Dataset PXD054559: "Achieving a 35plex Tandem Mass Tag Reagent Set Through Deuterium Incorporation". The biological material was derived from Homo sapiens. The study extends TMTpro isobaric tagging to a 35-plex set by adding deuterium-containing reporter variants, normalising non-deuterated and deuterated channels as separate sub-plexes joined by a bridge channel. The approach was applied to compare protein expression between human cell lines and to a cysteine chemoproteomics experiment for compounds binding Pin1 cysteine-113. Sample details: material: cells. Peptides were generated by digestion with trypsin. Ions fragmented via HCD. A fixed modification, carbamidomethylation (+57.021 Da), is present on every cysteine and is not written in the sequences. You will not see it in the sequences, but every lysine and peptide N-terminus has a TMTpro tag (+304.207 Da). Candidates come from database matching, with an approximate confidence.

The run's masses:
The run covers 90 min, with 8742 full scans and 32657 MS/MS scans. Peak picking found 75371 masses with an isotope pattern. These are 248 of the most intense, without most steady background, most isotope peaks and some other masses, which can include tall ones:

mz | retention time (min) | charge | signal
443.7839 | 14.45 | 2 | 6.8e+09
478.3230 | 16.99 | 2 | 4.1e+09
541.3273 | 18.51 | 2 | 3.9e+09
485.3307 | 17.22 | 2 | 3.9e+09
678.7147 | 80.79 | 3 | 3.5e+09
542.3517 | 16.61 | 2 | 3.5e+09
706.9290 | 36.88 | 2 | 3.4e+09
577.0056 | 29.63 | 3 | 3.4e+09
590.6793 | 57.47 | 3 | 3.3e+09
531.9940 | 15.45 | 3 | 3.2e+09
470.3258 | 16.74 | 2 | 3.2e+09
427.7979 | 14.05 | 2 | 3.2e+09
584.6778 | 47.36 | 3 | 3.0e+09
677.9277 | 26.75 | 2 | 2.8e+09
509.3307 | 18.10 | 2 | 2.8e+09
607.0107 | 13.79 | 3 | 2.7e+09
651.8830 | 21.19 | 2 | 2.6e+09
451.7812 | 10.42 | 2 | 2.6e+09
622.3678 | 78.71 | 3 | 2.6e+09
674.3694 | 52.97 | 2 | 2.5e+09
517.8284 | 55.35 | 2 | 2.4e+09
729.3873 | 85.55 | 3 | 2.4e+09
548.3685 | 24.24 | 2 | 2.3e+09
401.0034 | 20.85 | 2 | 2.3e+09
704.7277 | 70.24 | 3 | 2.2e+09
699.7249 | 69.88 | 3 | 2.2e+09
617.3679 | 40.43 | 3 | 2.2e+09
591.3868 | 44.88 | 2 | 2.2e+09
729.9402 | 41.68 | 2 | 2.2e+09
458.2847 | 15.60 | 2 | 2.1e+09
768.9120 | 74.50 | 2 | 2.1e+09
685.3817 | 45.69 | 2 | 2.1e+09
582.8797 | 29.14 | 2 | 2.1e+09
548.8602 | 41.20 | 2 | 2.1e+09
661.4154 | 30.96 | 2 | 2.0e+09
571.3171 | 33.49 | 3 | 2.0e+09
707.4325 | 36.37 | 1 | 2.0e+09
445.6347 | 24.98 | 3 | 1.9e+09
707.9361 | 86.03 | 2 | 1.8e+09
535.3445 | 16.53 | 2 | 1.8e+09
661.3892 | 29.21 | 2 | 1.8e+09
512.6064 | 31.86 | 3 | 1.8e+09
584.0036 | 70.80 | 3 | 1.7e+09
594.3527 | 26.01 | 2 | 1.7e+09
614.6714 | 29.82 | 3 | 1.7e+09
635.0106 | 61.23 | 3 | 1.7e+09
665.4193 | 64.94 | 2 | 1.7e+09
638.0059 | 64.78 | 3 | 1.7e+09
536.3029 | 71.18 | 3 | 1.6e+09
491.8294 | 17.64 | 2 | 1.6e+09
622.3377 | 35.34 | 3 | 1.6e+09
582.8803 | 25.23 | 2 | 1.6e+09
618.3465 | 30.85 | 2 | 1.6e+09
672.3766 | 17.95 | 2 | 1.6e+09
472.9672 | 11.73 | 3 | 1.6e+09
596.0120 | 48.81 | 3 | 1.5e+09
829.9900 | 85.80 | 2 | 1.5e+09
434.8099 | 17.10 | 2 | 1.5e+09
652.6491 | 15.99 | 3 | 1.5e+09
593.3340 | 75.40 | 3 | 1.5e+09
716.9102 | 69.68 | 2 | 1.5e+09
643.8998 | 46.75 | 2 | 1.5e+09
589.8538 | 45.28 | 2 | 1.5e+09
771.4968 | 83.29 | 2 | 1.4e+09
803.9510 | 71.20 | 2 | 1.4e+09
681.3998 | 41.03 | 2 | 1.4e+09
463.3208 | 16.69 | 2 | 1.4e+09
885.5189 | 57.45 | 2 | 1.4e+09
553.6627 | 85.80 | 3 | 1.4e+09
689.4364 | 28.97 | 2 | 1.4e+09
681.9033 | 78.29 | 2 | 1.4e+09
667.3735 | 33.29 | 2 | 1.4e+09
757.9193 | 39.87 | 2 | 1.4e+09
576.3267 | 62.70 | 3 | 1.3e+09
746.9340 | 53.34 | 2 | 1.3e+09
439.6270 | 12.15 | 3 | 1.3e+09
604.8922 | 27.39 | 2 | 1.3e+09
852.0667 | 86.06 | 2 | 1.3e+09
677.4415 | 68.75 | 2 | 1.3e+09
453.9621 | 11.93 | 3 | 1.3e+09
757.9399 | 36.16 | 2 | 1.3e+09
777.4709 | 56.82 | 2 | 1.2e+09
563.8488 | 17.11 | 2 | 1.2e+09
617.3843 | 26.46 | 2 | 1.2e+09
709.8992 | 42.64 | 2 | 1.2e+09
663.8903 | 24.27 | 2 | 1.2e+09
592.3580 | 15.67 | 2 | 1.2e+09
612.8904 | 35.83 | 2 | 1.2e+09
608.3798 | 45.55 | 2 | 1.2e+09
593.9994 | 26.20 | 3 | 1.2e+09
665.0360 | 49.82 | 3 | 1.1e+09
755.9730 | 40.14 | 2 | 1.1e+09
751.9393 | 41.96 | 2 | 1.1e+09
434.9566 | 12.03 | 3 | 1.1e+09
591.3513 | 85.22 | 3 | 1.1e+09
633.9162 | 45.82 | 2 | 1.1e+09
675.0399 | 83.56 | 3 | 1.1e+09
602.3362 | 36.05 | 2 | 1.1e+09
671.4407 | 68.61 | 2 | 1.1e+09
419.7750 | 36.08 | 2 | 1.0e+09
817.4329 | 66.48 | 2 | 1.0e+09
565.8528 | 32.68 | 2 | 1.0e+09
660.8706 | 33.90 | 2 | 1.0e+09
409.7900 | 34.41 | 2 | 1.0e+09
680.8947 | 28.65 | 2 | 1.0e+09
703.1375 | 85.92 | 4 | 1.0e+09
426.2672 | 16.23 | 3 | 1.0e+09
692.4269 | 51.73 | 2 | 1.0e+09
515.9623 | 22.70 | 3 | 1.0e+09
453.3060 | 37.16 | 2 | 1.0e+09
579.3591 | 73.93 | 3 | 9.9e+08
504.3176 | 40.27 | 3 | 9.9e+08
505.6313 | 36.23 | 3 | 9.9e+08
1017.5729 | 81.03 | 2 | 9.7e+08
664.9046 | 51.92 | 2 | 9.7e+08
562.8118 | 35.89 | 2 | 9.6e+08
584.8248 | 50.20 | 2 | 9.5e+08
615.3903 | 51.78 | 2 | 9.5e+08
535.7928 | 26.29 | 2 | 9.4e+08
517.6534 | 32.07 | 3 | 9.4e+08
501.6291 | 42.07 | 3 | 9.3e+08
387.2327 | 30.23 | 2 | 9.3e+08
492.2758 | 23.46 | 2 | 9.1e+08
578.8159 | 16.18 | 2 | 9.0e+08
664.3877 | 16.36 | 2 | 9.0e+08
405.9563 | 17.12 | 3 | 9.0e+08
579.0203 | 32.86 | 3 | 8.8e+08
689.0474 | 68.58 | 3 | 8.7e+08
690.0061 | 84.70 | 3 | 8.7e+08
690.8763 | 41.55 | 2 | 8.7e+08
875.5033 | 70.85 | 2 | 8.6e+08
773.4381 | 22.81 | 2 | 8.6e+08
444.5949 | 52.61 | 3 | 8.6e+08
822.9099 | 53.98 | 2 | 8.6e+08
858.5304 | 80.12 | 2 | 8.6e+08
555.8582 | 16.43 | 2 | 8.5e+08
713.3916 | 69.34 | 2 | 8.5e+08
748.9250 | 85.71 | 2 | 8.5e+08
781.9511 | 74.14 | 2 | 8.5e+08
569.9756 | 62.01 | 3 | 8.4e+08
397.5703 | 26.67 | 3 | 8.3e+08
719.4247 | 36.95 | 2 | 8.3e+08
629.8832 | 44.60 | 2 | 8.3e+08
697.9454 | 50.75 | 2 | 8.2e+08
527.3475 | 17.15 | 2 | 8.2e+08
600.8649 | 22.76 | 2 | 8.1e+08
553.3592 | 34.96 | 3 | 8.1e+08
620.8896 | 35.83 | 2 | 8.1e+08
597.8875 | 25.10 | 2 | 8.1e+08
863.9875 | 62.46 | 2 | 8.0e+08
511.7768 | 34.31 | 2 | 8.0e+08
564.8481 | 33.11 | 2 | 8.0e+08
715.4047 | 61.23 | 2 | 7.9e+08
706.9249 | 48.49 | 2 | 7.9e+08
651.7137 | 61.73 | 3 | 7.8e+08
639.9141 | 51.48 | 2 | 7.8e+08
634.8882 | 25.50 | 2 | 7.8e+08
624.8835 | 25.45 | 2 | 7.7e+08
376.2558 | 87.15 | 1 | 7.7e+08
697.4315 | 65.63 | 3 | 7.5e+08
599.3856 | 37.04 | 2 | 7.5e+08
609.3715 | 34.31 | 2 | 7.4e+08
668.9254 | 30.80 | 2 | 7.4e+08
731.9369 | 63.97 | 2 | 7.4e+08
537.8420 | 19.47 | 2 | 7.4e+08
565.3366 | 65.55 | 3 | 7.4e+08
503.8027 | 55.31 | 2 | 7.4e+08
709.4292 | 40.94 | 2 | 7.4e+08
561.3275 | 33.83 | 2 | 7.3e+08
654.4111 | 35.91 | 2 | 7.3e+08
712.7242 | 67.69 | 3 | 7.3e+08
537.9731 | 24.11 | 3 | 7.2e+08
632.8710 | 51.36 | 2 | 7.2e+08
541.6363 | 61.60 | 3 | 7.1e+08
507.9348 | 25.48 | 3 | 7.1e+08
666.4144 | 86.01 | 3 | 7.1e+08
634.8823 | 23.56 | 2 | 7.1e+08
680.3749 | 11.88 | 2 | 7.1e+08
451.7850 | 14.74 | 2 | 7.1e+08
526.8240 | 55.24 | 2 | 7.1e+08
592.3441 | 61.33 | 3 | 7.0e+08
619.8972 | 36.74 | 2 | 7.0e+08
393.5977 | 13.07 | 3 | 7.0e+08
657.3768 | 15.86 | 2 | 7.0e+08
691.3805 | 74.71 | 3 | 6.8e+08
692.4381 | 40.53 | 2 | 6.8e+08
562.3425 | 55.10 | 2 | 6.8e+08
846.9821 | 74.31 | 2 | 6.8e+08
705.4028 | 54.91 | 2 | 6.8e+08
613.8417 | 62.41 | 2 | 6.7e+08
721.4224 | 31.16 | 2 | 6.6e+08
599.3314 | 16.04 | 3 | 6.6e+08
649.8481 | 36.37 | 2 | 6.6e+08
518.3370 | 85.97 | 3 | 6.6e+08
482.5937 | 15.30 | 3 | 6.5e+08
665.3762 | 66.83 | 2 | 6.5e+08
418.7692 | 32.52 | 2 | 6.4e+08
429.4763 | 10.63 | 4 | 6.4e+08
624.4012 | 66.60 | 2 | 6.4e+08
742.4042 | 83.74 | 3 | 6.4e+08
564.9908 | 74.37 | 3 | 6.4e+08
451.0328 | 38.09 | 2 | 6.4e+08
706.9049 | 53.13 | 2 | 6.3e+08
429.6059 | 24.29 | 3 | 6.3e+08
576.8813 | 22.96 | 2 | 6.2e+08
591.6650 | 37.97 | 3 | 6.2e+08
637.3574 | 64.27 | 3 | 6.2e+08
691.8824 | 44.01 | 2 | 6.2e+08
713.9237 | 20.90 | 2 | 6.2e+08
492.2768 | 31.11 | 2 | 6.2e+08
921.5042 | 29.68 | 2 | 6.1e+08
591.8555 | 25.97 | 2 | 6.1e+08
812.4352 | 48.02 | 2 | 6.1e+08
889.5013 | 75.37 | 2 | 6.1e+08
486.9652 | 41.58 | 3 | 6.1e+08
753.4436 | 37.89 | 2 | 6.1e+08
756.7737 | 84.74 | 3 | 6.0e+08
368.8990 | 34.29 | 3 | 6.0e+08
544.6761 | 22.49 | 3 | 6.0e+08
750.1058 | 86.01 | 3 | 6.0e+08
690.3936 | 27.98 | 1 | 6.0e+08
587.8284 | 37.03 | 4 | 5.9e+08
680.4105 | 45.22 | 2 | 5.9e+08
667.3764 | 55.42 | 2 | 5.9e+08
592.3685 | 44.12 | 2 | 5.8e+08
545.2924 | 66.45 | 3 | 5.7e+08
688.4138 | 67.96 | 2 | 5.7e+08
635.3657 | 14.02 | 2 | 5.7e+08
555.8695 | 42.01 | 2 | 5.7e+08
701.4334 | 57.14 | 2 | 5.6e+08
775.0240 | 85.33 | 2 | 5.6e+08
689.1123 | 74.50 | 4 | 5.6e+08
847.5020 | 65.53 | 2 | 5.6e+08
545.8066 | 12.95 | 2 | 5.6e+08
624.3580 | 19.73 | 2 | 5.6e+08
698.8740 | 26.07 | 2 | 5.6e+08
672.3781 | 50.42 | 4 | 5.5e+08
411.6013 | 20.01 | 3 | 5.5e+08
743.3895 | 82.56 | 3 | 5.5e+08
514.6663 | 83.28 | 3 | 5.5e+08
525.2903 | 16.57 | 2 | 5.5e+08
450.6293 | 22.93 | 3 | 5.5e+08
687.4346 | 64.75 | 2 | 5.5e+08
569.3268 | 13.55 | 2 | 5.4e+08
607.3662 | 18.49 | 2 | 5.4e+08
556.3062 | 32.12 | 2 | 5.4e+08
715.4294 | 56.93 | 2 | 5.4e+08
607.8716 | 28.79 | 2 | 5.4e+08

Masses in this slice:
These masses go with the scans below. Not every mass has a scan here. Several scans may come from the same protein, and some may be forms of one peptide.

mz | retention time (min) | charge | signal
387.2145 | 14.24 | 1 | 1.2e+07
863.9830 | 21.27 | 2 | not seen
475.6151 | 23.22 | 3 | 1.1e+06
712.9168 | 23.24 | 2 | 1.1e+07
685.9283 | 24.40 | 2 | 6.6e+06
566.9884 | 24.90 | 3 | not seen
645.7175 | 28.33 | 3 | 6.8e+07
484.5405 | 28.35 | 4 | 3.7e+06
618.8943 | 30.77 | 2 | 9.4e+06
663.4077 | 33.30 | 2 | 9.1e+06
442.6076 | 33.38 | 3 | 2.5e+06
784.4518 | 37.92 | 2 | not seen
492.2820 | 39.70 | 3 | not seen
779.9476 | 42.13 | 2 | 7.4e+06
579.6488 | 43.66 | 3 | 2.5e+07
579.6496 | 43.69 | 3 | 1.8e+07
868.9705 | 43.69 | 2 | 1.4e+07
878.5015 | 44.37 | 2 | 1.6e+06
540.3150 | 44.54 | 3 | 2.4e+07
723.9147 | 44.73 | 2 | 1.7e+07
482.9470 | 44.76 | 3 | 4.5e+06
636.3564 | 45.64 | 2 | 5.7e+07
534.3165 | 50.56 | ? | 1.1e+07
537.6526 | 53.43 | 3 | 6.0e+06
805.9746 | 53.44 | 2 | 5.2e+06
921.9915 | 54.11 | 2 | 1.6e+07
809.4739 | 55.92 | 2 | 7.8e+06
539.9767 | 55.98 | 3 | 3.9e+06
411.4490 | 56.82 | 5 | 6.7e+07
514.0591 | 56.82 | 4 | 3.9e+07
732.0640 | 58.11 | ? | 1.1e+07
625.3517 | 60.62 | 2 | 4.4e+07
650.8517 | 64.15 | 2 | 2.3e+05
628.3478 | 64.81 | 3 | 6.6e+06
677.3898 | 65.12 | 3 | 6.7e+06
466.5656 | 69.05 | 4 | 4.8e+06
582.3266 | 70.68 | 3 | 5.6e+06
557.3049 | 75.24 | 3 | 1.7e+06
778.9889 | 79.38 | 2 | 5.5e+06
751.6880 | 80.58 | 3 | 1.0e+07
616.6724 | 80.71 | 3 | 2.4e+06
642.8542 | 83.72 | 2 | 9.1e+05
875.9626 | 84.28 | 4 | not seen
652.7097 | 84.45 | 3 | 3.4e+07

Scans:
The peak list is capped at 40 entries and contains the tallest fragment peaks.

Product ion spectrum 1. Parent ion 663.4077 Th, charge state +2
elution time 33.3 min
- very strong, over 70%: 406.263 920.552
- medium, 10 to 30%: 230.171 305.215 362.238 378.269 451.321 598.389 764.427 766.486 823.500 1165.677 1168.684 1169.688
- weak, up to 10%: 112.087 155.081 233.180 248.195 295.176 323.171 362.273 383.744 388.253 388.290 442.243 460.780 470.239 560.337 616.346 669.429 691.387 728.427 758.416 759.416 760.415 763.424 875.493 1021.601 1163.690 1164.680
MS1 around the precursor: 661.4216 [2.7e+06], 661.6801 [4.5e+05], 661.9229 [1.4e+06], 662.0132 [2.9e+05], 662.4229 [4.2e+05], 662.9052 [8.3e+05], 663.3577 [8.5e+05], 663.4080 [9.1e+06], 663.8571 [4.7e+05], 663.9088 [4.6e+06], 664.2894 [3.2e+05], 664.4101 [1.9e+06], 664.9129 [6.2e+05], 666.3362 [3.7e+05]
Best hit: TPGPAFK
Certainty: 0.99
From: Splicing factor ESS-2 homolog (ESS2, Q96DF8)
Peak labels: 155.081 -> internal PG; 305.215 -> tag ion; 323.171 -> internal PGPA; 378.269 -> a1; 383.744 -> y4 2+; 406.263 -> b1; 451.321 -> y1; 460.780 -> y6 2+; 470.239 -> internal PGPAF; 560.337 -> b3; 598.389 -> y2; 669.429 -> y3; 728.427 -> b5; 766.486 -> y4; 823.500 -> y5; 875.493 -> b6; 920.552 -> y6

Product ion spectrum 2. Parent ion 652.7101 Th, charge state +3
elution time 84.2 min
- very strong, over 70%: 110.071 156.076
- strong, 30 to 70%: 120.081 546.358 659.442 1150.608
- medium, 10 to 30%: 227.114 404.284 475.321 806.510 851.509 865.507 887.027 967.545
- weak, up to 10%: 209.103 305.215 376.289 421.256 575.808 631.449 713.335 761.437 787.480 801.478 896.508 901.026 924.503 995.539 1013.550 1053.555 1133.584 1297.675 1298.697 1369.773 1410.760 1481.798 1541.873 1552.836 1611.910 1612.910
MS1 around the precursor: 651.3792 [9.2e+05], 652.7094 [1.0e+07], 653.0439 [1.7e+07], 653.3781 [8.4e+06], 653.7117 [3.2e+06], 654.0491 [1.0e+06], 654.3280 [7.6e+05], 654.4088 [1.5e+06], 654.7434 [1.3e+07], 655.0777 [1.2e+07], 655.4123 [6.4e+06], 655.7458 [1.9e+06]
Best hit: VAALFPALRPGGFQAH
Certainty: 0.99
From: Sequestosome-1 (SQSTM1, Q13501)
Peak labels: 110.071 -> imm(H); 120.081 -> imm(F); 156.076 -> y1; 209.103 -> y2-H2O; 227.114 -> y2; 305.215 -> tag ion; 376.289 -> a1; 404.284 -> b1; 475.321 -> b2; 546.358 -> b3; 575.808 -> y11 2+; 631.449 -> a4; 659.442 -> b4; 713.335 -> y7; 801.478 -> b13 2+; 806.510 -> b5; 865.507 -> b14 2+; 901.026 -> b15 2+; 1053.555 -> y10; 1133.584 -> y11-NH3; 1150.608 -> y11; 1297.675 -> y12; 1410.760 -> y13; 1481.798 -> y14; 1552.836 -> y15

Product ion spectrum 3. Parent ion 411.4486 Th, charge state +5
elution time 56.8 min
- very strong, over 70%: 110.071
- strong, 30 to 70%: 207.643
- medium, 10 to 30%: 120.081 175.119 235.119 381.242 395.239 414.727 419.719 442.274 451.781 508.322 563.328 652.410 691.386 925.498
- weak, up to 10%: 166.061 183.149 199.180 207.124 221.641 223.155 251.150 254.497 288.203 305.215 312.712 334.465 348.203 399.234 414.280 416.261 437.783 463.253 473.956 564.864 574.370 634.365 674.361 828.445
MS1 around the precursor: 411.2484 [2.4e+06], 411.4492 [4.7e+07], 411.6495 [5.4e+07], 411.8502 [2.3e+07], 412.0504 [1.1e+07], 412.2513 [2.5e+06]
Best hit: HPLHLLIPHGAFQIR
Certainty: 0.99
From: RNA ligase 1 (RLIG1, Q8N999)
Peak labels: 110.071 -> imm(H); 120.081 -> imm(F); 175.119 -> y1; 207.124 -> internal PH-CO; 221.641 -> b1 2+; 223.155 -> internal LH-CO; 235.119 -> internal PH; 251.150 -> internal LH; 288.203 -> y2; 305.215 -> tag ion; 348.203 -> internal PLH; 395.239 -> b4 2+; 399.234 -> y3-NH3; 414.280 -> a1; 414.727 -> y7 2+; 416.261 -> y3; 442.274 -> b1; 451.781 -> b5 2+; 463.253 -> y8 2+; 473.956 -> b10 3+; 508.322 -> b6 2+; 563.328 -> y4; 564.864 -> b7 2+; 574.370 -> internal PLHLL; 634.365 -> y5; 652.410 -> b3; 674.361 -> y6-NH3; 691.386 -> y6; 828.445 -> y7; 925.498 -> y8

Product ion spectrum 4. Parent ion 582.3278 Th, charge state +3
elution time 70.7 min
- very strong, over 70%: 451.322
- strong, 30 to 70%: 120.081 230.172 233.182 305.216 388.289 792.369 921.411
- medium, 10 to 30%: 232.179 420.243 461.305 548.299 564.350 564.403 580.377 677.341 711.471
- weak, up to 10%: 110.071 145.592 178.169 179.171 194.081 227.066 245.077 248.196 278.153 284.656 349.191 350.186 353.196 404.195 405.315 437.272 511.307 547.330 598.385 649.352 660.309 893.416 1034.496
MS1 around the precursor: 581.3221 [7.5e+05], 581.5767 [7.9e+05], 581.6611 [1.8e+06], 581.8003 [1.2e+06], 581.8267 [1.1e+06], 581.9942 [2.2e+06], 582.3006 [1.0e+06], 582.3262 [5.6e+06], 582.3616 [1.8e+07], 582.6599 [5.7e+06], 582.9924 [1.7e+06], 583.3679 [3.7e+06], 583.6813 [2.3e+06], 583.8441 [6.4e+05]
Best hit: DQEDEIFKL
Certainty: 0.99
From: LysM and putative peptidoglycan-binding domain-containing protein 1 (LYSMD1, Q96S90)
Peak labels: 120.081 -> imm(F); 305.216 -> tag ion; 420.243 -> b1; 548.299 -> b2; 564.403 -> y2; 649.352 -> a3; 660.309 -> b3-NH3; 677.341 -> b3; 711.471 -> y3; 792.369 -> b4; 893.416 -> a5; 921.411 -> b5; 1034.496 -> b6

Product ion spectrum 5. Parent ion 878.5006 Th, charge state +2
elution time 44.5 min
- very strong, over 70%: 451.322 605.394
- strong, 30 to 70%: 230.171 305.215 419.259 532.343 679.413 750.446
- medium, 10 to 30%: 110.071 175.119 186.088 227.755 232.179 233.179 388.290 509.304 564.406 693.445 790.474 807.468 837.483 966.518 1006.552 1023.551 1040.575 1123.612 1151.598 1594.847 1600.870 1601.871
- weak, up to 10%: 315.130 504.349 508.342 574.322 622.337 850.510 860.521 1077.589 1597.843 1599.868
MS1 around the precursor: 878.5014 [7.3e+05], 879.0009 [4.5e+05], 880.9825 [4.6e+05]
Best hit: NLFASEGQPGK
Certainty: 0.99
From: Ester hydrolase C11orf54 (C11orf54, Q9H0W9)
Peak labels: 186.088 -> internal GQ; 305.215 -> tag ion; 315.130 -> internal EGQ; 419.259 -> b1; 451.322 -> y1; 504.349 -> a2; 508.342 -> y2; 532.343 -> b2; 605.394 -> y3; 679.413 -> b3; 750.446 -> b4; 790.474 -> y5; 837.483 -> b5; 966.518 -> b6; 1006.552 -> y7; 1023.551 -> b7; 1077.589 -> y8; 1123.612 -> a8; 1151.598 -> b8

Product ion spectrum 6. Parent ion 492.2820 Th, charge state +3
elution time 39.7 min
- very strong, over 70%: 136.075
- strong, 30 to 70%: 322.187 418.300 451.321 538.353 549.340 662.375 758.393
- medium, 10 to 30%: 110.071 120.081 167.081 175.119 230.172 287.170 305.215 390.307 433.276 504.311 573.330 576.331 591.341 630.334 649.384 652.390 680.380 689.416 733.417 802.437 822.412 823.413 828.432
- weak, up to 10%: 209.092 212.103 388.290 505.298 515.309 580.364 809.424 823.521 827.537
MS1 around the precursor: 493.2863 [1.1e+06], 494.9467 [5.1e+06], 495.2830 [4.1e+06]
Best hit: LMMEQSK
Certainty: 0.99
From: A-kinase anchor protein 8-like (AKAP8L, Q9ULX6)
Peak labels: 305.215 -> tag ion; 390.307 -> a1; 418.300 -> b1; 451.321 -> y1; 538.353 -> y2; 549.340 -> b2; 649.384 -> y3-NH3; 652.390 -> a3; 662.375 -> b3-H2O; 680.380 -> b3; 809.424 -> b4

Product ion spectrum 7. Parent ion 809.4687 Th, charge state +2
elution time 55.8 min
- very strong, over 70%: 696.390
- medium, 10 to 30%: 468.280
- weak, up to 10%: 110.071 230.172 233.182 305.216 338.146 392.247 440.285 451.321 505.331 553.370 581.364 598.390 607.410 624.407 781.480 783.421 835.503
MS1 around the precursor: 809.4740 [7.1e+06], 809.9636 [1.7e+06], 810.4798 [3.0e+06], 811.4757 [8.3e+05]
Best hit: SIYDPMGVK
Certainty: 0.90
From: Protein TASOR (TASOR, Q9UK61)
Peak labels: 305.216 -> tag ion; 392.247 -> b1; 451.321 -> y1; 505.331 -> b2; 607.410 -> y3; 783.421 -> b4; 835.503 -> y5

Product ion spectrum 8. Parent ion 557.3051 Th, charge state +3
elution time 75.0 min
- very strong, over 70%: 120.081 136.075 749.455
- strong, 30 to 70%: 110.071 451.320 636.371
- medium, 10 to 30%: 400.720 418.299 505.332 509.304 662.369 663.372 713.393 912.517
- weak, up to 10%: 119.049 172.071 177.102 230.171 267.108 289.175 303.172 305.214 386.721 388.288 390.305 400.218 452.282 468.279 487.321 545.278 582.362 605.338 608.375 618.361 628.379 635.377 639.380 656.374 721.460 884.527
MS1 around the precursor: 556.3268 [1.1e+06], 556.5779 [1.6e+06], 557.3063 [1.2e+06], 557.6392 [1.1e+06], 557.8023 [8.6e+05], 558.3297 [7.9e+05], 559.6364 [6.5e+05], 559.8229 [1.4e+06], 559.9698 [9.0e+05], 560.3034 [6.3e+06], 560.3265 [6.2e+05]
Best hit: FGFGFGNGMK
Certainty: 0.99
From: A-kinase anchor protein 8-like (AKAP8L, Q9ULX6)
Peak labels: 120.081 -> imm(F); 305.214 -> tag ion; 451.320 -> y1; 452.282 -> b1; 509.304 -> b2; 582.362 -> y2; 628.379 -> a3; 639.380 -> y3; 656.374 -> b3; 713.393 -> b4

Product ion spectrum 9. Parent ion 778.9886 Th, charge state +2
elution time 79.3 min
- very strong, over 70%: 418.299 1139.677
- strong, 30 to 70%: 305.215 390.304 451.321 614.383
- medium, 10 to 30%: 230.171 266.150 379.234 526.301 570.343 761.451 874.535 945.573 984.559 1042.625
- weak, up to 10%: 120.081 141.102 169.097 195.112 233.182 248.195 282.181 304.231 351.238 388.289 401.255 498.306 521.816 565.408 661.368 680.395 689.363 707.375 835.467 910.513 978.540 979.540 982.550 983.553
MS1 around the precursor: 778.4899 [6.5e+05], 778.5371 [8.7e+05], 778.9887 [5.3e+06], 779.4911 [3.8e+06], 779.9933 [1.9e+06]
Best hit: IPPALFYK
Certainty: 0.99
From: Protein TASOR (TASOR, Q9UK61)
Peak labels: 120.081 -> imm(F); 141.102 -> internal PA-CO; 169.097 -> internal PA; 195.112 -> internal PP; 266.150 -> internal PPA; 282.181 -> internal PAL; 305.215 -> tag ion; 379.234 -> internal PPAL; 390.304 -> a1; 418.299 -> b1; 451.321 -> y1; 521.816 -> y6 2+; 526.301 -> internal PPALF; 570.343 -> y7 2+; 614.383 -> y2; 689.363 -> internal PPALFY; 761.451 -> y3; 874.535 -> y4; 945.573 -> y5; 1042.625 -> y6; 1139.677 -> y7

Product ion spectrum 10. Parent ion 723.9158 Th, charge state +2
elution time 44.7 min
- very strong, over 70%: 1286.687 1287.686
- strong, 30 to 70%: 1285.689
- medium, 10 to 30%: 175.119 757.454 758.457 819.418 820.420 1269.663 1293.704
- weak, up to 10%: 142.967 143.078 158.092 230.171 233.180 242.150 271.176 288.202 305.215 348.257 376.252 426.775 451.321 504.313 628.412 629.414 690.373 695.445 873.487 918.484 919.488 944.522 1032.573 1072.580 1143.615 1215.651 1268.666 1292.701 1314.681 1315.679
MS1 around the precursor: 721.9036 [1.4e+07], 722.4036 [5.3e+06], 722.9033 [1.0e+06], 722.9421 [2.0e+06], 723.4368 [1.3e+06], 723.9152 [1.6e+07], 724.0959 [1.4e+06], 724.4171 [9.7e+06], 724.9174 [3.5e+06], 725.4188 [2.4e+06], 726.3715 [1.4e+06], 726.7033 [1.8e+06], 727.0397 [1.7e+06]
Best hit: AQADEVLQLR
Certainty: 0.99
From: Periplakin (PPL, O60437)
Peak labels: 158.092 -> y1-NH3; 175.119 -> y1; 271.176 -> y2-NH3; 288.202 -> y2; 305.215 -> tag ion; 348.257 -> a1; 376.252 -> b1; 504.313 -> b2; 628.412 -> y5; 690.373 -> b4; 757.454 -> y6; 819.418 -> b5; 820.420 -> b5 isotope; 918.484 -> b6

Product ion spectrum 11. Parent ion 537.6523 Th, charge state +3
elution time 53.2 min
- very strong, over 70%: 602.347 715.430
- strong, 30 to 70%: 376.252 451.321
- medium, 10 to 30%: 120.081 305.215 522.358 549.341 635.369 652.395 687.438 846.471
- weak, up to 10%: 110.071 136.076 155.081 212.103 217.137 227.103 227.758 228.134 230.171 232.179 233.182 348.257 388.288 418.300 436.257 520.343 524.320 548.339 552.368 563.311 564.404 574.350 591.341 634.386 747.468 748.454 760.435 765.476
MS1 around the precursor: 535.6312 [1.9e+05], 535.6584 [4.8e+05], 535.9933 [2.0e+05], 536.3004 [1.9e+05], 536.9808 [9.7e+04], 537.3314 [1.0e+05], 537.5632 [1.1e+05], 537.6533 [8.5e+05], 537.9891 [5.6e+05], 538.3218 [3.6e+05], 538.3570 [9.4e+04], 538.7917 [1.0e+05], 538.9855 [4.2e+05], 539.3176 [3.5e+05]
Best hit: APEIMLNSK
Certainty: 0.99
From: Mitogen-activated protein kinase 1 (MAPK1, P28482) (or a close relative)
Peak labels: 227.103 -> internal PE; 228.134 -> internal LN; 305.215 -> tag ion; 348.257 -> a1; 376.252 -> b1; 451.321 -> y1; 520.343 -> y2-H2O; 574.350 -> a3; 602.347 -> b3; 634.386 -> y3-H2O; 635.369 -> y3-NH3; 652.395 -> y3; 687.438 -> a4; 715.430 -> b4; 747.468 -> y4-H2O; 748.454 -> y4-NH3; 765.476 -> y4; 846.471 -> b5

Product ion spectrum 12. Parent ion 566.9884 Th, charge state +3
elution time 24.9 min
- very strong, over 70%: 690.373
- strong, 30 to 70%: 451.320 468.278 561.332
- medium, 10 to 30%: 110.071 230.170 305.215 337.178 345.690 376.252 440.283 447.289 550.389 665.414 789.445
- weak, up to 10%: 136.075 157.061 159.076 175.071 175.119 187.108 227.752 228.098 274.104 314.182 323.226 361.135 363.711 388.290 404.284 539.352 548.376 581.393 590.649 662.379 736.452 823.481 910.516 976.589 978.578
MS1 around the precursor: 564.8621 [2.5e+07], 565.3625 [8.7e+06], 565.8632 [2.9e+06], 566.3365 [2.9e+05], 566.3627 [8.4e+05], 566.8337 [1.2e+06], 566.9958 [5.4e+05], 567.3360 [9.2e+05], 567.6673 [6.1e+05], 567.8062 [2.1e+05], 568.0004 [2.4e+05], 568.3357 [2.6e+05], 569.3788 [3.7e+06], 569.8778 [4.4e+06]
Best hit: AANEVSSADVK
Certainty: 0.99
From: Limbic system-associated membrane protein (LSAMP, Q13449)
Peak labels: 157.061 -> internal SS-H2O; 159.076 -> internal SA; 175.071 -> internal SS; 187.108 -> internal VS; 274.104 -> internal SAD; 305.215 -> tag ion; 361.135 -> internal SSAD; 376.252 -> b1; 447.289 -> b2; 451.320 -> y1; 550.389 -> y2; 561.332 -> b3; 662.379 -> a4; 665.414 -> y3; 690.373 -> b4; 736.452 -> y4; 789.445 -> b5; 823.481 -> y5; 910.516 -> y6

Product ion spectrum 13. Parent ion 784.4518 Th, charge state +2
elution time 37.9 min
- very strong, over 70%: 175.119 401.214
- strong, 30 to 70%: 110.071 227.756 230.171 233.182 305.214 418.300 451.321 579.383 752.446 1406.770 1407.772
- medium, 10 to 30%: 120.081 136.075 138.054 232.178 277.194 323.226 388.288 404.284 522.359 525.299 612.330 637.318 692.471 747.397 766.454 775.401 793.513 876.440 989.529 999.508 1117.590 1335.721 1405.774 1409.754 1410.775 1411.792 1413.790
Best hit: GYSYTLQK
Certainty: 0.99
From: Periplakin (PPL, O60437)
Peak labels: 136.075 -> imm(Y); 305.214 -> tag ion; 451.321 -> y1; 525.299 -> b2; 579.383 -> y2; 612.330 -> b3; 692.471 -> y3; 747.397 -> a4; 775.401 -> b4; 793.513 -> y4; 876.440 -> b5; 989.529 -> b6; 1117.590 -> b7

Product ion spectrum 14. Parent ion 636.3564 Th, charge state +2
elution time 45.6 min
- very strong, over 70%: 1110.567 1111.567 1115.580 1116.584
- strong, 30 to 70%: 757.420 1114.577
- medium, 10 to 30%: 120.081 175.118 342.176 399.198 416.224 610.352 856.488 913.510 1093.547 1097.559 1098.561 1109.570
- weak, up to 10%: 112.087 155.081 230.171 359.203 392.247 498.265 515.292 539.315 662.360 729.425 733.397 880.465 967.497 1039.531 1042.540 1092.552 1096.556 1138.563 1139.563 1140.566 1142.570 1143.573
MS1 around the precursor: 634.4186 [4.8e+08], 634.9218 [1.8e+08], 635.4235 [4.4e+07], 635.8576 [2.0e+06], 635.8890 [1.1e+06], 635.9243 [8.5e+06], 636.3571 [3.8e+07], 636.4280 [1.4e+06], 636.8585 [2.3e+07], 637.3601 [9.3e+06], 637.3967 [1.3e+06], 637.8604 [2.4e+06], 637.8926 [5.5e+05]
Best hit: SFAFVGPSR
Certainty: 0.99
From: NADH dehydrogenase [ubiquinone] 1 alpha subcomplex subunit 9, mitochondrial (NDUFA9, Q16795)
Peak labels: 112.087 -> imm(R-NH3); 120.081 -> imm(F); 175.118 -> y1; 342.176 -> y3-NH3; 359.203 -> y3; 392.247 -> b1; 399.198 -> y4-NH3; 416.224 -> y4; 498.265 -> y5-NH3; 515.292 -> y5; 539.315 -> b2; 610.352 -> b3; 662.360 -> y6; 729.425 -> a4; 733.397 -> y7; 757.420 -> b4; 856.488 -> b5; 880.465 -> y8; 913.510 -> b6

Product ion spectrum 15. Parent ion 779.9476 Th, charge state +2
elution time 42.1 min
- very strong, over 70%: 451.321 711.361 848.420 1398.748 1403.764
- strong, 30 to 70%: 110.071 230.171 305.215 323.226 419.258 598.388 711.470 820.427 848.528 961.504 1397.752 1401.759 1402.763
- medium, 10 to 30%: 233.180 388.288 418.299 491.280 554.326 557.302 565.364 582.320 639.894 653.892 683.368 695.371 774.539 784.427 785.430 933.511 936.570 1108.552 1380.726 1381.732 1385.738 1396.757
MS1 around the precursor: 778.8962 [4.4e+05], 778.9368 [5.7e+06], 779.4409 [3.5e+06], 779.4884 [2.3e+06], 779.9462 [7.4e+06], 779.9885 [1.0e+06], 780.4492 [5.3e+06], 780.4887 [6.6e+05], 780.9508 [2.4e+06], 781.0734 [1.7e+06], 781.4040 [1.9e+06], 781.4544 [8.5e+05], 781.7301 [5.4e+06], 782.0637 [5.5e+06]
Best hit: NYEHLFK
Certainty: 0.99
From: Isoform 3 of Coronin-7 (CORO7, P57737-3) (or a close relative)
Peak labels: 110.071 -> imm(H); 305.215 -> tag ion; 419.258 -> b1; 451.321 -> y1; 554.326 -> a2; 582.320 -> b2; 598.388 -> y2; 683.368 -> a3; 711.361 -> b3; 711.470 -> y3; 820.427 -> a4; 848.420 -> b4; 848.528 -> y4; 933.511 -> a5; 961.504 -> b5

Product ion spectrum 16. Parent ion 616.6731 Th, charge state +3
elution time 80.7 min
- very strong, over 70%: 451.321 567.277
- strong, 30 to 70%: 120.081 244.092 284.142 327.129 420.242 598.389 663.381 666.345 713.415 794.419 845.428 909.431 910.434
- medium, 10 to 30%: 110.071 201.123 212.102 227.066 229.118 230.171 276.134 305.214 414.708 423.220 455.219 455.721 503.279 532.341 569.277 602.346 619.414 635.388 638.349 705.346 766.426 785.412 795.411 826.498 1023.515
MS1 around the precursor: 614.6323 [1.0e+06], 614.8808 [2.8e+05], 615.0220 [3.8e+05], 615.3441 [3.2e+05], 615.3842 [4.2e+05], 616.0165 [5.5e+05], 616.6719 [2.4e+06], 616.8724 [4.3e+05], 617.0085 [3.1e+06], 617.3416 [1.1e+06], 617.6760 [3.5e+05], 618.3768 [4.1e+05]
Best hit: DM[+15.9949]VQDLLDFK
Certainty: 0.99
From: Cullin-4A (CUL4A, Q13619)
Peak labels: 120.081 -> imm(F); 201.123 -> internal DL-CO; 229.118 -> internal DL; 244.092 -> internal QD; 305.214 -> tag ion; 420.242 -> b1; 451.321 -> y1; 503.279 -> b2-CH4SO; 567.277 -> b2; 598.389 -> y2; 602.346 -> b3-CH4SO; 638.349 -> a3; 666.345 -> b3; 713.415 -> y3; 826.498 -> y4; 845.428 -> b5-CH4SO; 909.431 -> b5; 910.434 -> b5 isotope

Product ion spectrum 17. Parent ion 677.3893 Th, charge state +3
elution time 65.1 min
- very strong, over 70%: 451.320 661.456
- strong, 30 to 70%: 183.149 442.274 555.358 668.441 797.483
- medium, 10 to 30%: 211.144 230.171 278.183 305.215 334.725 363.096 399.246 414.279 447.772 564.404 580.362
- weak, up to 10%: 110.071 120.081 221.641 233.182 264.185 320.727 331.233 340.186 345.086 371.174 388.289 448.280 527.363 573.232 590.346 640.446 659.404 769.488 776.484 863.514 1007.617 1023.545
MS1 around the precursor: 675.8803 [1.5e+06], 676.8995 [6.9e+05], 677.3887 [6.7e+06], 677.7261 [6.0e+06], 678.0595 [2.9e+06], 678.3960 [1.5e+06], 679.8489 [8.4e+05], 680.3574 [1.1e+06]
Best hit: HLLEPLCSDPLK
Certainty: 0.99
From: Protein TASOR (TASOR, Q9UK61)
Peak labels: 110.071 -> imm(H); 183.149 -> internal PL-CO; 211.144 -> internal PL; 221.641 -> b1 2+; 278.183 -> b2 2+; 305.215 -> tag ion; 331.233 -> y3 2+; 334.725 -> b3 2+; 340.186 -> internal LEP; 345.086 -> internal CSD-H2O; 363.096 -> internal CSD; 371.174 -> internal PLC; 399.246 -> b4 2+; 414.279 -> a1; 442.274 -> b1; 447.772 -> b5 2+; 451.320 -> y1; 527.363 -> a2; 555.358 -> b2; 564.404 -> y2; 573.232 -> internal PLCSD; 640.446 -> a3; 661.456 -> y3; 668.441 -> b3; 769.488 -> a4; 776.484 -> y4; 797.483 -> b4; 863.514 -> y5; 1007.617 -> b6; 1023.545 -> y6

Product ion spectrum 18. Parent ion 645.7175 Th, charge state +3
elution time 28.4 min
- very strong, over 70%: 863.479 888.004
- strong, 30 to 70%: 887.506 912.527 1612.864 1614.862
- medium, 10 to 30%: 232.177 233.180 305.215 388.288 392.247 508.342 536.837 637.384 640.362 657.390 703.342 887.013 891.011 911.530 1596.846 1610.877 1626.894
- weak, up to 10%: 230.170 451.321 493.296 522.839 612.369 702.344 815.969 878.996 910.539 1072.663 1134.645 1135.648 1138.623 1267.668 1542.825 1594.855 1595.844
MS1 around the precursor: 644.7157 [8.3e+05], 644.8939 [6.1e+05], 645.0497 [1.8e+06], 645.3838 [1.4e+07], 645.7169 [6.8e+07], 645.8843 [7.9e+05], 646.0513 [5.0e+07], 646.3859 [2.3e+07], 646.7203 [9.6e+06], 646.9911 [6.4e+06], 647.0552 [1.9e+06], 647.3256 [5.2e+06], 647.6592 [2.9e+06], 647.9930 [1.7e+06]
Best hit: STFKPEEGK
Certainty: 0.99
From: Discoidin, CUB and LCCL domain-containing protein 2 (DCBLD2, Q96PD2)
Peak labels: 305.215 -> tag ion; 392.247 -> b1; 451.321 -> y1; 493.296 -> b2; 508.342 -> y2; 536.837 -> b4 2+; 612.369 -> a3; 637.384 -> y3; 640.362 -> b3; 863.479 -> y5; 1072.663 -> b4

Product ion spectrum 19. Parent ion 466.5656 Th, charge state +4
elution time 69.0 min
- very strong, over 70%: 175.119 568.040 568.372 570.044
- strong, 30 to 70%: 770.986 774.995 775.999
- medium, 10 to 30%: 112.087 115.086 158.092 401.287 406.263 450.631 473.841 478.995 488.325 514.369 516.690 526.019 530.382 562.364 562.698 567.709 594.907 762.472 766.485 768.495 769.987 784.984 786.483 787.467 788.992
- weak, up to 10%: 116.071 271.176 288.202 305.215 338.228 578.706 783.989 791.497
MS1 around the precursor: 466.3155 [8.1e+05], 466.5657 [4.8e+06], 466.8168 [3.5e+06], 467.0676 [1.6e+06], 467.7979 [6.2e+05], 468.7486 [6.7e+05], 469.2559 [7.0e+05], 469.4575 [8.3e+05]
Best hit: TLREIKILLR
Certainty: 0.99
From: Mitogen-activated protein kinase 1 (MAPK1, P28482)
Peak labels: 112.087 -> imm(R-NH3); 158.092 -> y1-NH3; 175.119 -> y1; 271.176 -> y2-NH3; 288.202 -> y2; 305.215 -> tag ion; 338.228 -> b3 2+; 401.287 -> y3; 406.263 -> b1; 450.631 -> b6 3+; 473.841 -> y5 2+; 488.325 -> b7 3+; 514.369 -> y4; 526.019 -> b8 3+; 530.382 -> y6 2+; 594.907 -> y7 2+; 786.483 -> b4-H2O; 787.467 -> b4-NH3

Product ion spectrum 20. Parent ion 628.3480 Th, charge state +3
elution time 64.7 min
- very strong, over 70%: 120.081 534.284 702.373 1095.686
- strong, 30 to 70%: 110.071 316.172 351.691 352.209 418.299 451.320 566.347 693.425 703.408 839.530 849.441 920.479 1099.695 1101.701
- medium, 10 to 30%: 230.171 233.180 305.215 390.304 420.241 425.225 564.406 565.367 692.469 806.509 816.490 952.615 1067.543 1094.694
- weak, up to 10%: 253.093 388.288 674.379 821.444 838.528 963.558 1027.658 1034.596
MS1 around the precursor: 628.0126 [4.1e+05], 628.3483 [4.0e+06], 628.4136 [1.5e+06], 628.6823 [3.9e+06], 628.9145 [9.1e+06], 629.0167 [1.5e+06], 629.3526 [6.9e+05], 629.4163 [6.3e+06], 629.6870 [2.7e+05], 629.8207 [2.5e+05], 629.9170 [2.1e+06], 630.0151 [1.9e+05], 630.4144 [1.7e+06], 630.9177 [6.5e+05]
Best hit: DNPAFAFLHDK
Certainty: 0.99
From: SURP and G-patch domain-containing protein 1 (SUGP1, Q8IWZ8)
Peak labels: 110.071 -> imm(H); 120.081 -> imm(F); 253.093 -> internal HD; 305.215 -> tag ion; 352.209 -> y3 2+; 420.241 -> b1; 451.320 -> y1; 534.284 -> b2; 566.347 -> y2; 674.379 -> a4; 702.373 -> b4; 703.408 -> y3; 816.490 -> y4; 821.444 -> a5; 849.441 -> b5; 920.479 -> b6; 963.558 -> y5; 1034.596 -> y6; 1067.543 -> b7

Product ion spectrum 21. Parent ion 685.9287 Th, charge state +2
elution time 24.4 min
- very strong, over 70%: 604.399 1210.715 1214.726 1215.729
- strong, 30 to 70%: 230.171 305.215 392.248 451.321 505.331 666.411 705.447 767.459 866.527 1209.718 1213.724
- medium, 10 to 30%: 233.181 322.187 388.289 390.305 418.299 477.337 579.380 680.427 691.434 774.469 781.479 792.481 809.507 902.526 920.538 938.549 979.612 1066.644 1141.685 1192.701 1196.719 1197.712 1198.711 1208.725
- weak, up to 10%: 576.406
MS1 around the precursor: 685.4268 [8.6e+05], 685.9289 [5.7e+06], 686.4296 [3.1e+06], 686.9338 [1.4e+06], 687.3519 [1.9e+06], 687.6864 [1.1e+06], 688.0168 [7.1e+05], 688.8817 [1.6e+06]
Best hit: SIVTSQK
Certainty: 0.99
From: Protein TASOR (TASOR, Q9UK61)
Peak labels: 305.215 -> tag ion; 392.248 -> b1; 451.321 -> y1; 477.337 -> a2; 505.331 -> b2; 576.406 -> a3; 579.380 -> y2; 604.399 -> b3; 666.411 -> y3; 705.447 -> b4; 767.459 -> y4; 774.469 -> b5-H2O; 792.481 -> b5; 866.527 -> y5; 902.526 -> b6-H2O; 920.538 -> b6; 979.612 -> y6

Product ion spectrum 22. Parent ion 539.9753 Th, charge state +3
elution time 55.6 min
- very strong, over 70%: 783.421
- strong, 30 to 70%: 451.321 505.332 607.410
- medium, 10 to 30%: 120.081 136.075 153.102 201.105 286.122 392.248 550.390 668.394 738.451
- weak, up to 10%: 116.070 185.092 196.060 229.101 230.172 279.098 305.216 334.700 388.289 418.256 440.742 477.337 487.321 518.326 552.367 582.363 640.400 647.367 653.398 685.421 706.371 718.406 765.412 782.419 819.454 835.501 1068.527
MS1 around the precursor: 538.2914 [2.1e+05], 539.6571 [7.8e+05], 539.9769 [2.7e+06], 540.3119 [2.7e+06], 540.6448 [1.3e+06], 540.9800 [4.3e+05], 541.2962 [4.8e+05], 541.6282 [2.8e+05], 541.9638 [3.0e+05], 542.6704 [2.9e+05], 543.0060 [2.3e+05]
Same neutral mass as scan 7, at another charge and at about the same time. Recurring here: scan 7's b1, b2, b4, y1, y3 and y5.
Best hit: SIYDPMGVK
Certainty: 0.99
From: Protein TASOR (TASOR, Q9UK61)
Peak labels: 136.075 -> imm(Y); 201.105 -> internal PM-CO; 229.101 -> internal PM; 279.098 -> internal YD; 286.122 -> internal PMG; 305.216 -> tag ion; 392.248 -> b1; 418.256 -> y5 2+; 451.321 -> y1; 477.337 -> a2; 487.321 -> b2-H2O; 505.332 -> b2; 550.390 -> y2; 607.410 -> y3; 640.400 -> a3; 668.394 -> b3; 738.451 -> y4; 765.412 -> b4-H2O; 783.421 -> b4; 835.501 -> y5; 1068.527 -> b7

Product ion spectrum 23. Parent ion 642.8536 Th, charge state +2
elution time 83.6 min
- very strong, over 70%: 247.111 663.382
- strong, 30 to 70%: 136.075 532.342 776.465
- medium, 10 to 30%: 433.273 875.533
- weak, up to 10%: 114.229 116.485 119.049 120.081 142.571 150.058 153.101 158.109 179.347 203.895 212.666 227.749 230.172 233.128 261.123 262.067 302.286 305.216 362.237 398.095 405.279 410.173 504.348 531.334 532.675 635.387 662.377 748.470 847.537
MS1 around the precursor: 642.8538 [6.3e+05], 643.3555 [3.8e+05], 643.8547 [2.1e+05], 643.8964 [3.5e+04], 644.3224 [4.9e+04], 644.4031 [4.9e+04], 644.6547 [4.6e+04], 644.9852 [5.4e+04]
Best hit: GAVMIVYPM
Certainty: 0.99
From: Cilia- and flagella-associated protein 298 (CFAP298, P57076)
Peak labels: 136.075 -> imm(Y); 150.058 -> y1; 233.128 -> internal YP-CO; 247.111 -> y2; 261.123 -> internal YP; 305.216 -> tag ion; 362.237 -> b1; 405.279 -> a2; 410.173 -> y3; 433.273 -> b2; 504.348 -> a3; 532.342 -> b3; 635.387 -> a4; 663.382 -> b4; 748.470 -> a5; 776.465 -> b5; 847.537 -> a6; 875.533 -> b6

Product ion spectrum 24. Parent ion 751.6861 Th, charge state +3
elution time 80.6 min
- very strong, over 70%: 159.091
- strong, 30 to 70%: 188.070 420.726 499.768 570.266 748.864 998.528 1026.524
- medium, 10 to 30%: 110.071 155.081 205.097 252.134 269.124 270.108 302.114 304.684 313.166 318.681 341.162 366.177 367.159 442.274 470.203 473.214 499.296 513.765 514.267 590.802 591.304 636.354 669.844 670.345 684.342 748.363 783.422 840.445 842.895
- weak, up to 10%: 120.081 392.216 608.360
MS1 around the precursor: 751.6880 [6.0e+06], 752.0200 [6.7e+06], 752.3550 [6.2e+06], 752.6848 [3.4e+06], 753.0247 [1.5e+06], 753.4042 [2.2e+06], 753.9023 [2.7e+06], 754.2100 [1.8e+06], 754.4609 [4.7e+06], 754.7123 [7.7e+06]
Best hit: HGHFGWPGWEMGPPGNW
Certainty: 0.99
From: Sequestosome-1 (SQSTM1, Q13501)
Peak labels: 110.071 -> imm(H); 120.081 -> imm(F); 155.081 -> internal PG; 159.091 -> imm(W); 205.097 -> y1; 252.134 -> internal GPP; 269.124 -> internal PGN; 302.114 -> y2-NH3; 318.681 -> b3 2+; 341.162 -> internal GWP; 366.177 -> internal PPGN; 392.216 -> b4 2+; 420.726 -> b5 2+; 442.274 -> b1; 470.203 -> internal PGWE; 473.214 -> y4; 499.296 -> b2; 513.765 -> b6 2+; 514.267 -> b6 2+ isotope; 570.266 -> y5; 590.802 -> b8 2+; 591.304 -> b8 2+ isotope; 608.360 -> a3; 636.354 -> b3; 748.363 -> b10 2+; 783.422 -> b4; 840.445 -> b5; 998.528 -> a6; 1026.524 -> b6

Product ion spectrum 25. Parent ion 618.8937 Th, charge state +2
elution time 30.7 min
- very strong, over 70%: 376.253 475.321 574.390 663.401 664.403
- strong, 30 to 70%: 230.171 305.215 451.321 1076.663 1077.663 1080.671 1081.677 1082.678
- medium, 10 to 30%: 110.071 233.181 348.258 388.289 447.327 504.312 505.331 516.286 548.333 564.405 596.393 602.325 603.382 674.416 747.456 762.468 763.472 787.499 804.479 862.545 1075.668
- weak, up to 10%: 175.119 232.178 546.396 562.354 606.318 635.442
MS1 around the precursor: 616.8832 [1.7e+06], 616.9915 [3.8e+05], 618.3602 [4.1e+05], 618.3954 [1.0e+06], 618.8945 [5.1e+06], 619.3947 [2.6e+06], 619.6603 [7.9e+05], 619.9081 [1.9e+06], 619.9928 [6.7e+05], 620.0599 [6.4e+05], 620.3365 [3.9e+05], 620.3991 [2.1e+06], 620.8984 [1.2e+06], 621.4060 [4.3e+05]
Best hit: none found

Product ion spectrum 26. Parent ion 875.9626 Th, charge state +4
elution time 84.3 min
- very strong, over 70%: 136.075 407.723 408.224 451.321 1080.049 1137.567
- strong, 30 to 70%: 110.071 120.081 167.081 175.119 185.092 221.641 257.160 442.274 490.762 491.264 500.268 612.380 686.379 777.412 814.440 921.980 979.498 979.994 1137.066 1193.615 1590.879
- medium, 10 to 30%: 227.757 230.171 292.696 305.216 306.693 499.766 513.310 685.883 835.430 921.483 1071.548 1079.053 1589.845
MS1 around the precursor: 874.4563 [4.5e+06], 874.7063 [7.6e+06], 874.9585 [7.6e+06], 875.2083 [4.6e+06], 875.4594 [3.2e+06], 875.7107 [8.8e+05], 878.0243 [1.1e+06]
Best hit: not identified

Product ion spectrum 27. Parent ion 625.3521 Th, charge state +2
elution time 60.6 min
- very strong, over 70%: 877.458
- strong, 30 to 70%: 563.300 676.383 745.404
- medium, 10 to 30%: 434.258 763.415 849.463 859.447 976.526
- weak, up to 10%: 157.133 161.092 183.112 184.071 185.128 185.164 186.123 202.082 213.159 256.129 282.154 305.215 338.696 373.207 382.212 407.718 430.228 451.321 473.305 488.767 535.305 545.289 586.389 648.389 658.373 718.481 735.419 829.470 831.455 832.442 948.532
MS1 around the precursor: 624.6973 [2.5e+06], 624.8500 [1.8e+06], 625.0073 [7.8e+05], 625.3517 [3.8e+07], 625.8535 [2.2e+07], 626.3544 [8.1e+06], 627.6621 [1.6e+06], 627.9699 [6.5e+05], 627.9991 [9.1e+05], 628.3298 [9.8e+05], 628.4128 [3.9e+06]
Best hit: EELSNVLAA
Certainty: 0.99
From: Large ribosomal subunit protein eL36 (RPL36, Q9Y3U8)
Peak labels: 157.133 -> internal LA-CO; 161.092 -> y2; 184.071 -> internal SN-H2O; 185.128 -> internal LA; 185.164 -> internal VL-CO; 202.082 -> internal SN; 213.159 -> internal VL; 305.215 -> tag ion; 434.258 -> b1; 535.305 -> a2; 545.289 -> b2-H2O; 563.300 -> b2; 648.389 -> a3; 658.373 -> b3-H2O; 676.383 -> b3; 735.419 -> a4; 745.404 -> b4-H2O; 763.415 -> b4; 849.463 -> a5; 859.447 -> b5-H2O; 877.458 -> b5; 948.532 -> a6; 976.526 -> b6

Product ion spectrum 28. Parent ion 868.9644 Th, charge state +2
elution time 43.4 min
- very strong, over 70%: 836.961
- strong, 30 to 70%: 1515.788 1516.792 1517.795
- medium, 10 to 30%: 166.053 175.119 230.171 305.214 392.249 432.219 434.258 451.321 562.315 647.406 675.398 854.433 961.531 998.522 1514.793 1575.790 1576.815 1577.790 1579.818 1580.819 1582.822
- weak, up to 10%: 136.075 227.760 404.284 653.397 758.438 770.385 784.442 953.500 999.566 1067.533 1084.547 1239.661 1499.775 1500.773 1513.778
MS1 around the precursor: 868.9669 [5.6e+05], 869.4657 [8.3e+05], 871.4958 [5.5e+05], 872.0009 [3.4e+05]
Best hit: EQIM[+15.9949]LQIEQER
Certainty: 0.90
From: MAP7 domain-containing protein 2 (MAP7D2, Q96T17)
Peak labels: 175.119 -> y1; 305.214 -> tag ion; 432.219 -> y3; 434.258 -> b1; 562.315 -> b2; 647.406 -> a3; 675.398 -> b3; 758.438 -> b4-CH4SO; 836.961 -> precursor-CH4SO 2+; 998.522 -> y8-CH4SO; 1239.661 -> y10-CH4SO

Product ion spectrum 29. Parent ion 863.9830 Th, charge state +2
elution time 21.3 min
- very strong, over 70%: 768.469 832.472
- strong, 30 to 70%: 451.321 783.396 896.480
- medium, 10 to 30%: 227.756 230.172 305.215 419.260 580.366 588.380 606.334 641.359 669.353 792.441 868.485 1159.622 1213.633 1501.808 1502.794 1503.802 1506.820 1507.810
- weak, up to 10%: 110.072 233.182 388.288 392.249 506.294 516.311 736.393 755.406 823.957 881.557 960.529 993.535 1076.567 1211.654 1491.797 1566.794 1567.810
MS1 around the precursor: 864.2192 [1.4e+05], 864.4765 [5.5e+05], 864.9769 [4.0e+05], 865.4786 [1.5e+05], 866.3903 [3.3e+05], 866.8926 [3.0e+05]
Best hit: GGPPPGPAPDEK
Certainty: 0.90
From: Leukocyte receptor cluster member 1 (LENG1, Q96BZ8)
Peak labels: 305.215 -> tag ion; 419.260 -> b2; 451.321 -> y1; 516.311 -> b3; 580.366 -> y2; 606.334 -> y9 2+; 792.441 -> y4; 960.529 -> y6; 1211.654 -> y9

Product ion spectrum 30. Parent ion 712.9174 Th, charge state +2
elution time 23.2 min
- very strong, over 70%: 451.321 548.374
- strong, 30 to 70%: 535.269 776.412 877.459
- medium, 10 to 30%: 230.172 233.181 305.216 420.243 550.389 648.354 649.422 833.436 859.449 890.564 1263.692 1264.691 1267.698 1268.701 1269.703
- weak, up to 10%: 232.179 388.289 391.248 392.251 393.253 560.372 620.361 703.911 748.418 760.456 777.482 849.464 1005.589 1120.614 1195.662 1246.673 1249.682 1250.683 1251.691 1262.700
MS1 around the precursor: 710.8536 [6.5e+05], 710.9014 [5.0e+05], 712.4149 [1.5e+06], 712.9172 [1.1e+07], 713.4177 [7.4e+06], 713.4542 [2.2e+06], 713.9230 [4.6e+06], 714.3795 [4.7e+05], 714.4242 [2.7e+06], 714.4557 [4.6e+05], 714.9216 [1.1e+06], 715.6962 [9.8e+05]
Best hit: DDIQTPK
Certainty: 0.99
From: Protein TASOR (TASOR, Q9UK61)
Peak labels: 305.216 -> tag ion; 392.251 -> a1; 420.243 -> b1; 451.321 -> y1; 535.269 -> b2; 548.374 -> y2; 620.361 -> a3; 648.354 -> b3; 649.422 -> y3; 703.911 -> precursor-H2O 2+; 748.418 -> a4; 760.456 -> y4-NH3; 776.412 -> b4; 777.482 -> y4; 849.464 -> a5; 859.449 -> b5-H2O; 877.459 -> b5; 890.564 -> y5; 1005.589 -> y6

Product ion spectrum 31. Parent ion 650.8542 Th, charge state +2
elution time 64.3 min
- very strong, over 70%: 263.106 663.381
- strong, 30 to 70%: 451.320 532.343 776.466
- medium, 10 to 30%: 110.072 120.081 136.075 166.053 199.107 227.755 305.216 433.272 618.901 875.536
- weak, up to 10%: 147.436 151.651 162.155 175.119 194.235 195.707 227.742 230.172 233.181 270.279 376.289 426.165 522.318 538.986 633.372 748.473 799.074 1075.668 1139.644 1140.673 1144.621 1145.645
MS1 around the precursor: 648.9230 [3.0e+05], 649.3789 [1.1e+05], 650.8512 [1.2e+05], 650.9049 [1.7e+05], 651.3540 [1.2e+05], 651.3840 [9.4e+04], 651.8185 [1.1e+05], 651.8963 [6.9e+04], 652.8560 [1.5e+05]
Against scan 23, this peptide measures about 16.00 Da heavier. Shared peaks include scan 23's b2, b3, b4, b5 and b6. Moved by the same mass: that scan's y1 to 166.053, y2 to 263.106, y3 to 426.165.
Best hit: GAVMIVYPM[+15.9949]
Certainty: 0.99
From: Cilia- and flagella-associated protein 298 (CFAP298, P57076)
Peak labels: 136.075 -> imm(Y); 166.053 -> y1; 199.107 -> y2-CH4SO; 263.106 -> y2; 305.216 -> tag ion; 426.165 -> y3; 433.272 -> b2; 532.343 -> b3; 663.381 -> b4; 748.473 -> a5; 776.466 -> b5; 875.536 -> b6

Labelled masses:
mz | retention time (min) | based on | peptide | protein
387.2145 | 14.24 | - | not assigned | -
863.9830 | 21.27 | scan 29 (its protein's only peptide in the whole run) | GGPPPGPAPDEK | LENG1 (rests on one peptide)
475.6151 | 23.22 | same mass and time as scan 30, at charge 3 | DDIQTPK | TASOR
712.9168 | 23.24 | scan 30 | DDIQTPK | TASOR
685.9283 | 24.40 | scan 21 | SIVTSQK | TASOR
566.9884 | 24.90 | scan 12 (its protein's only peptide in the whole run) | AANEVSSADVK | LSAMP (rests on one peptide)
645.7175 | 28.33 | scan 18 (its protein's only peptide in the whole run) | STFKPEEGK | DCBLD2 (rests on one peptide)
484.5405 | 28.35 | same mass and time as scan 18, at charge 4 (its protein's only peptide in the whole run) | STFKPEEGK | DCBLD2 (rests on one peptide)
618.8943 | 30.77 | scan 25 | not assigned | -
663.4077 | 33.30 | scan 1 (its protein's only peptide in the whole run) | TPGPAFK | ESS2 (rests on one peptide)
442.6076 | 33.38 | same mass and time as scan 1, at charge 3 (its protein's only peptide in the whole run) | TPGPAFK | ESS2 (rests on one peptide)
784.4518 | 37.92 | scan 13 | GYSYTLQK | PPL
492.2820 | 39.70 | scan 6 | LMMEQSK | AKAP8L
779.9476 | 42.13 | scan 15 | NYEHLFK | CORO7 (or a close relative)
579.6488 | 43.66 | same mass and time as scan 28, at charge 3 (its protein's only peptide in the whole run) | EQIM[+15.9949]LQIEQER | MAP7D2 (rests on one peptide)
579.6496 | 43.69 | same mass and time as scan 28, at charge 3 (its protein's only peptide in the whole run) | EQIM[+15.9949]LQIEQER | MAP7D2 (rests on one peptide)
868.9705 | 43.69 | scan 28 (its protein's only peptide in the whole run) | EQIM[+15.9949]LQIEQER | MAP7D2 (rests on one peptide)
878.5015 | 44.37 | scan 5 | NLFASEGQPGK | C11orf54
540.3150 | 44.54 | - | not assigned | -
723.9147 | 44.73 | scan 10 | AQADEVLQLR | PPL
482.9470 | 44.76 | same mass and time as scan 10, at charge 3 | AQADEVLQLR | PPL
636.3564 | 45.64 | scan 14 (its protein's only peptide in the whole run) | SFAFVGPSR | NDUFA9 (rests on one peptide)
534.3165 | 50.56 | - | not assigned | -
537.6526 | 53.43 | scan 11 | APEIMLNSK | MAPK1 (or a close relative)
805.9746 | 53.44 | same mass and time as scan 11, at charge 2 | APEIMLNSK | MAPK1 (or a close relative)
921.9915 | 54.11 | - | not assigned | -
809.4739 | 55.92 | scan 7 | SIYDPMGVK | TASOR
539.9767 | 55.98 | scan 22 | SIYDPMGVK | TASOR
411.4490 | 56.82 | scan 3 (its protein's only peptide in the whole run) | HPLHLLIPHGAFQIR | RLIG1 (rests on one peptide)
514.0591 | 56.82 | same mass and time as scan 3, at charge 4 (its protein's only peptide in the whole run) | HPLHLLIPHGAFQIR | RLIG1 (rests on one peptide)
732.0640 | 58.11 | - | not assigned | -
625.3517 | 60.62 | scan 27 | EELSNVLAA | RPL36
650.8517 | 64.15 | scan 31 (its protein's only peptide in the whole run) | GAVMIVYPM[+15.9949] | CFAP298 (rests on one peptide)
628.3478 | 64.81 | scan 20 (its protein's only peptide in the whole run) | DNPAFAFLHDK | SUGP1 (rests on one peptide)
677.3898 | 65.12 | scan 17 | HLLEPLCSDPLK | TASOR
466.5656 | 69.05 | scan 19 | TLREIKILLR | MAPK1
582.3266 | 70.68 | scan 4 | DQEDEIFKL | LYSMD1
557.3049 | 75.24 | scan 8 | FGFGFGNGMK | AKAP8L
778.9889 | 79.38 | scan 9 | IPPALFYK | TASOR
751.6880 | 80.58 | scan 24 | HGHFGWPGWEMGPPGNW | SQSTM1
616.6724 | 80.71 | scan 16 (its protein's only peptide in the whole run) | DM[+15.9949]VQDLLDFK | CUL4A (rests on one peptide)
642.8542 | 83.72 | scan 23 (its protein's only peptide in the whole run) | GAVMIVYPM | CFAP298 (rests on one peptide)
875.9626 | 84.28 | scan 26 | not assigned | -
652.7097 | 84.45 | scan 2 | VAALFPALRPGGFQAH | SQSTM1

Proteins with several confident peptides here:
- Scans 2 and 24: 2 peptides of Sequestosome-1 (SQSTM1, Q13501). These scans cover residues 51-66 and 190-206 of its 440 residues.
- Scans 6 and 8: 2 peptides of A-kinase anchor protein 8-like (AKAP8L, Q9ULX6). These scans cover residues 248-257 and 513-519 of its 646 residues.
- Scans 7, 9, 17, 21, 22 and 30: 5 peptides of Protein TASOR (TASOR, Q9UK61). These scans cover residues 250-258, 329-335, 406-413, 501-507 and 1132-1143 of its 1670 residues.
- Scans 10 and 13: 2 peptides of Periplakin (PPL, O60437). These scans cover residues 420-427 and 1005-1014 of its 1756 residues.
- Scans 11 and 19: 2 peptides of Mitogen-activated protein kinase 1 (MAPK1, P28482). These scans cover residues 68-77 and 195-203 of its 360 residues. 1 of the peptides could also come from a close relative.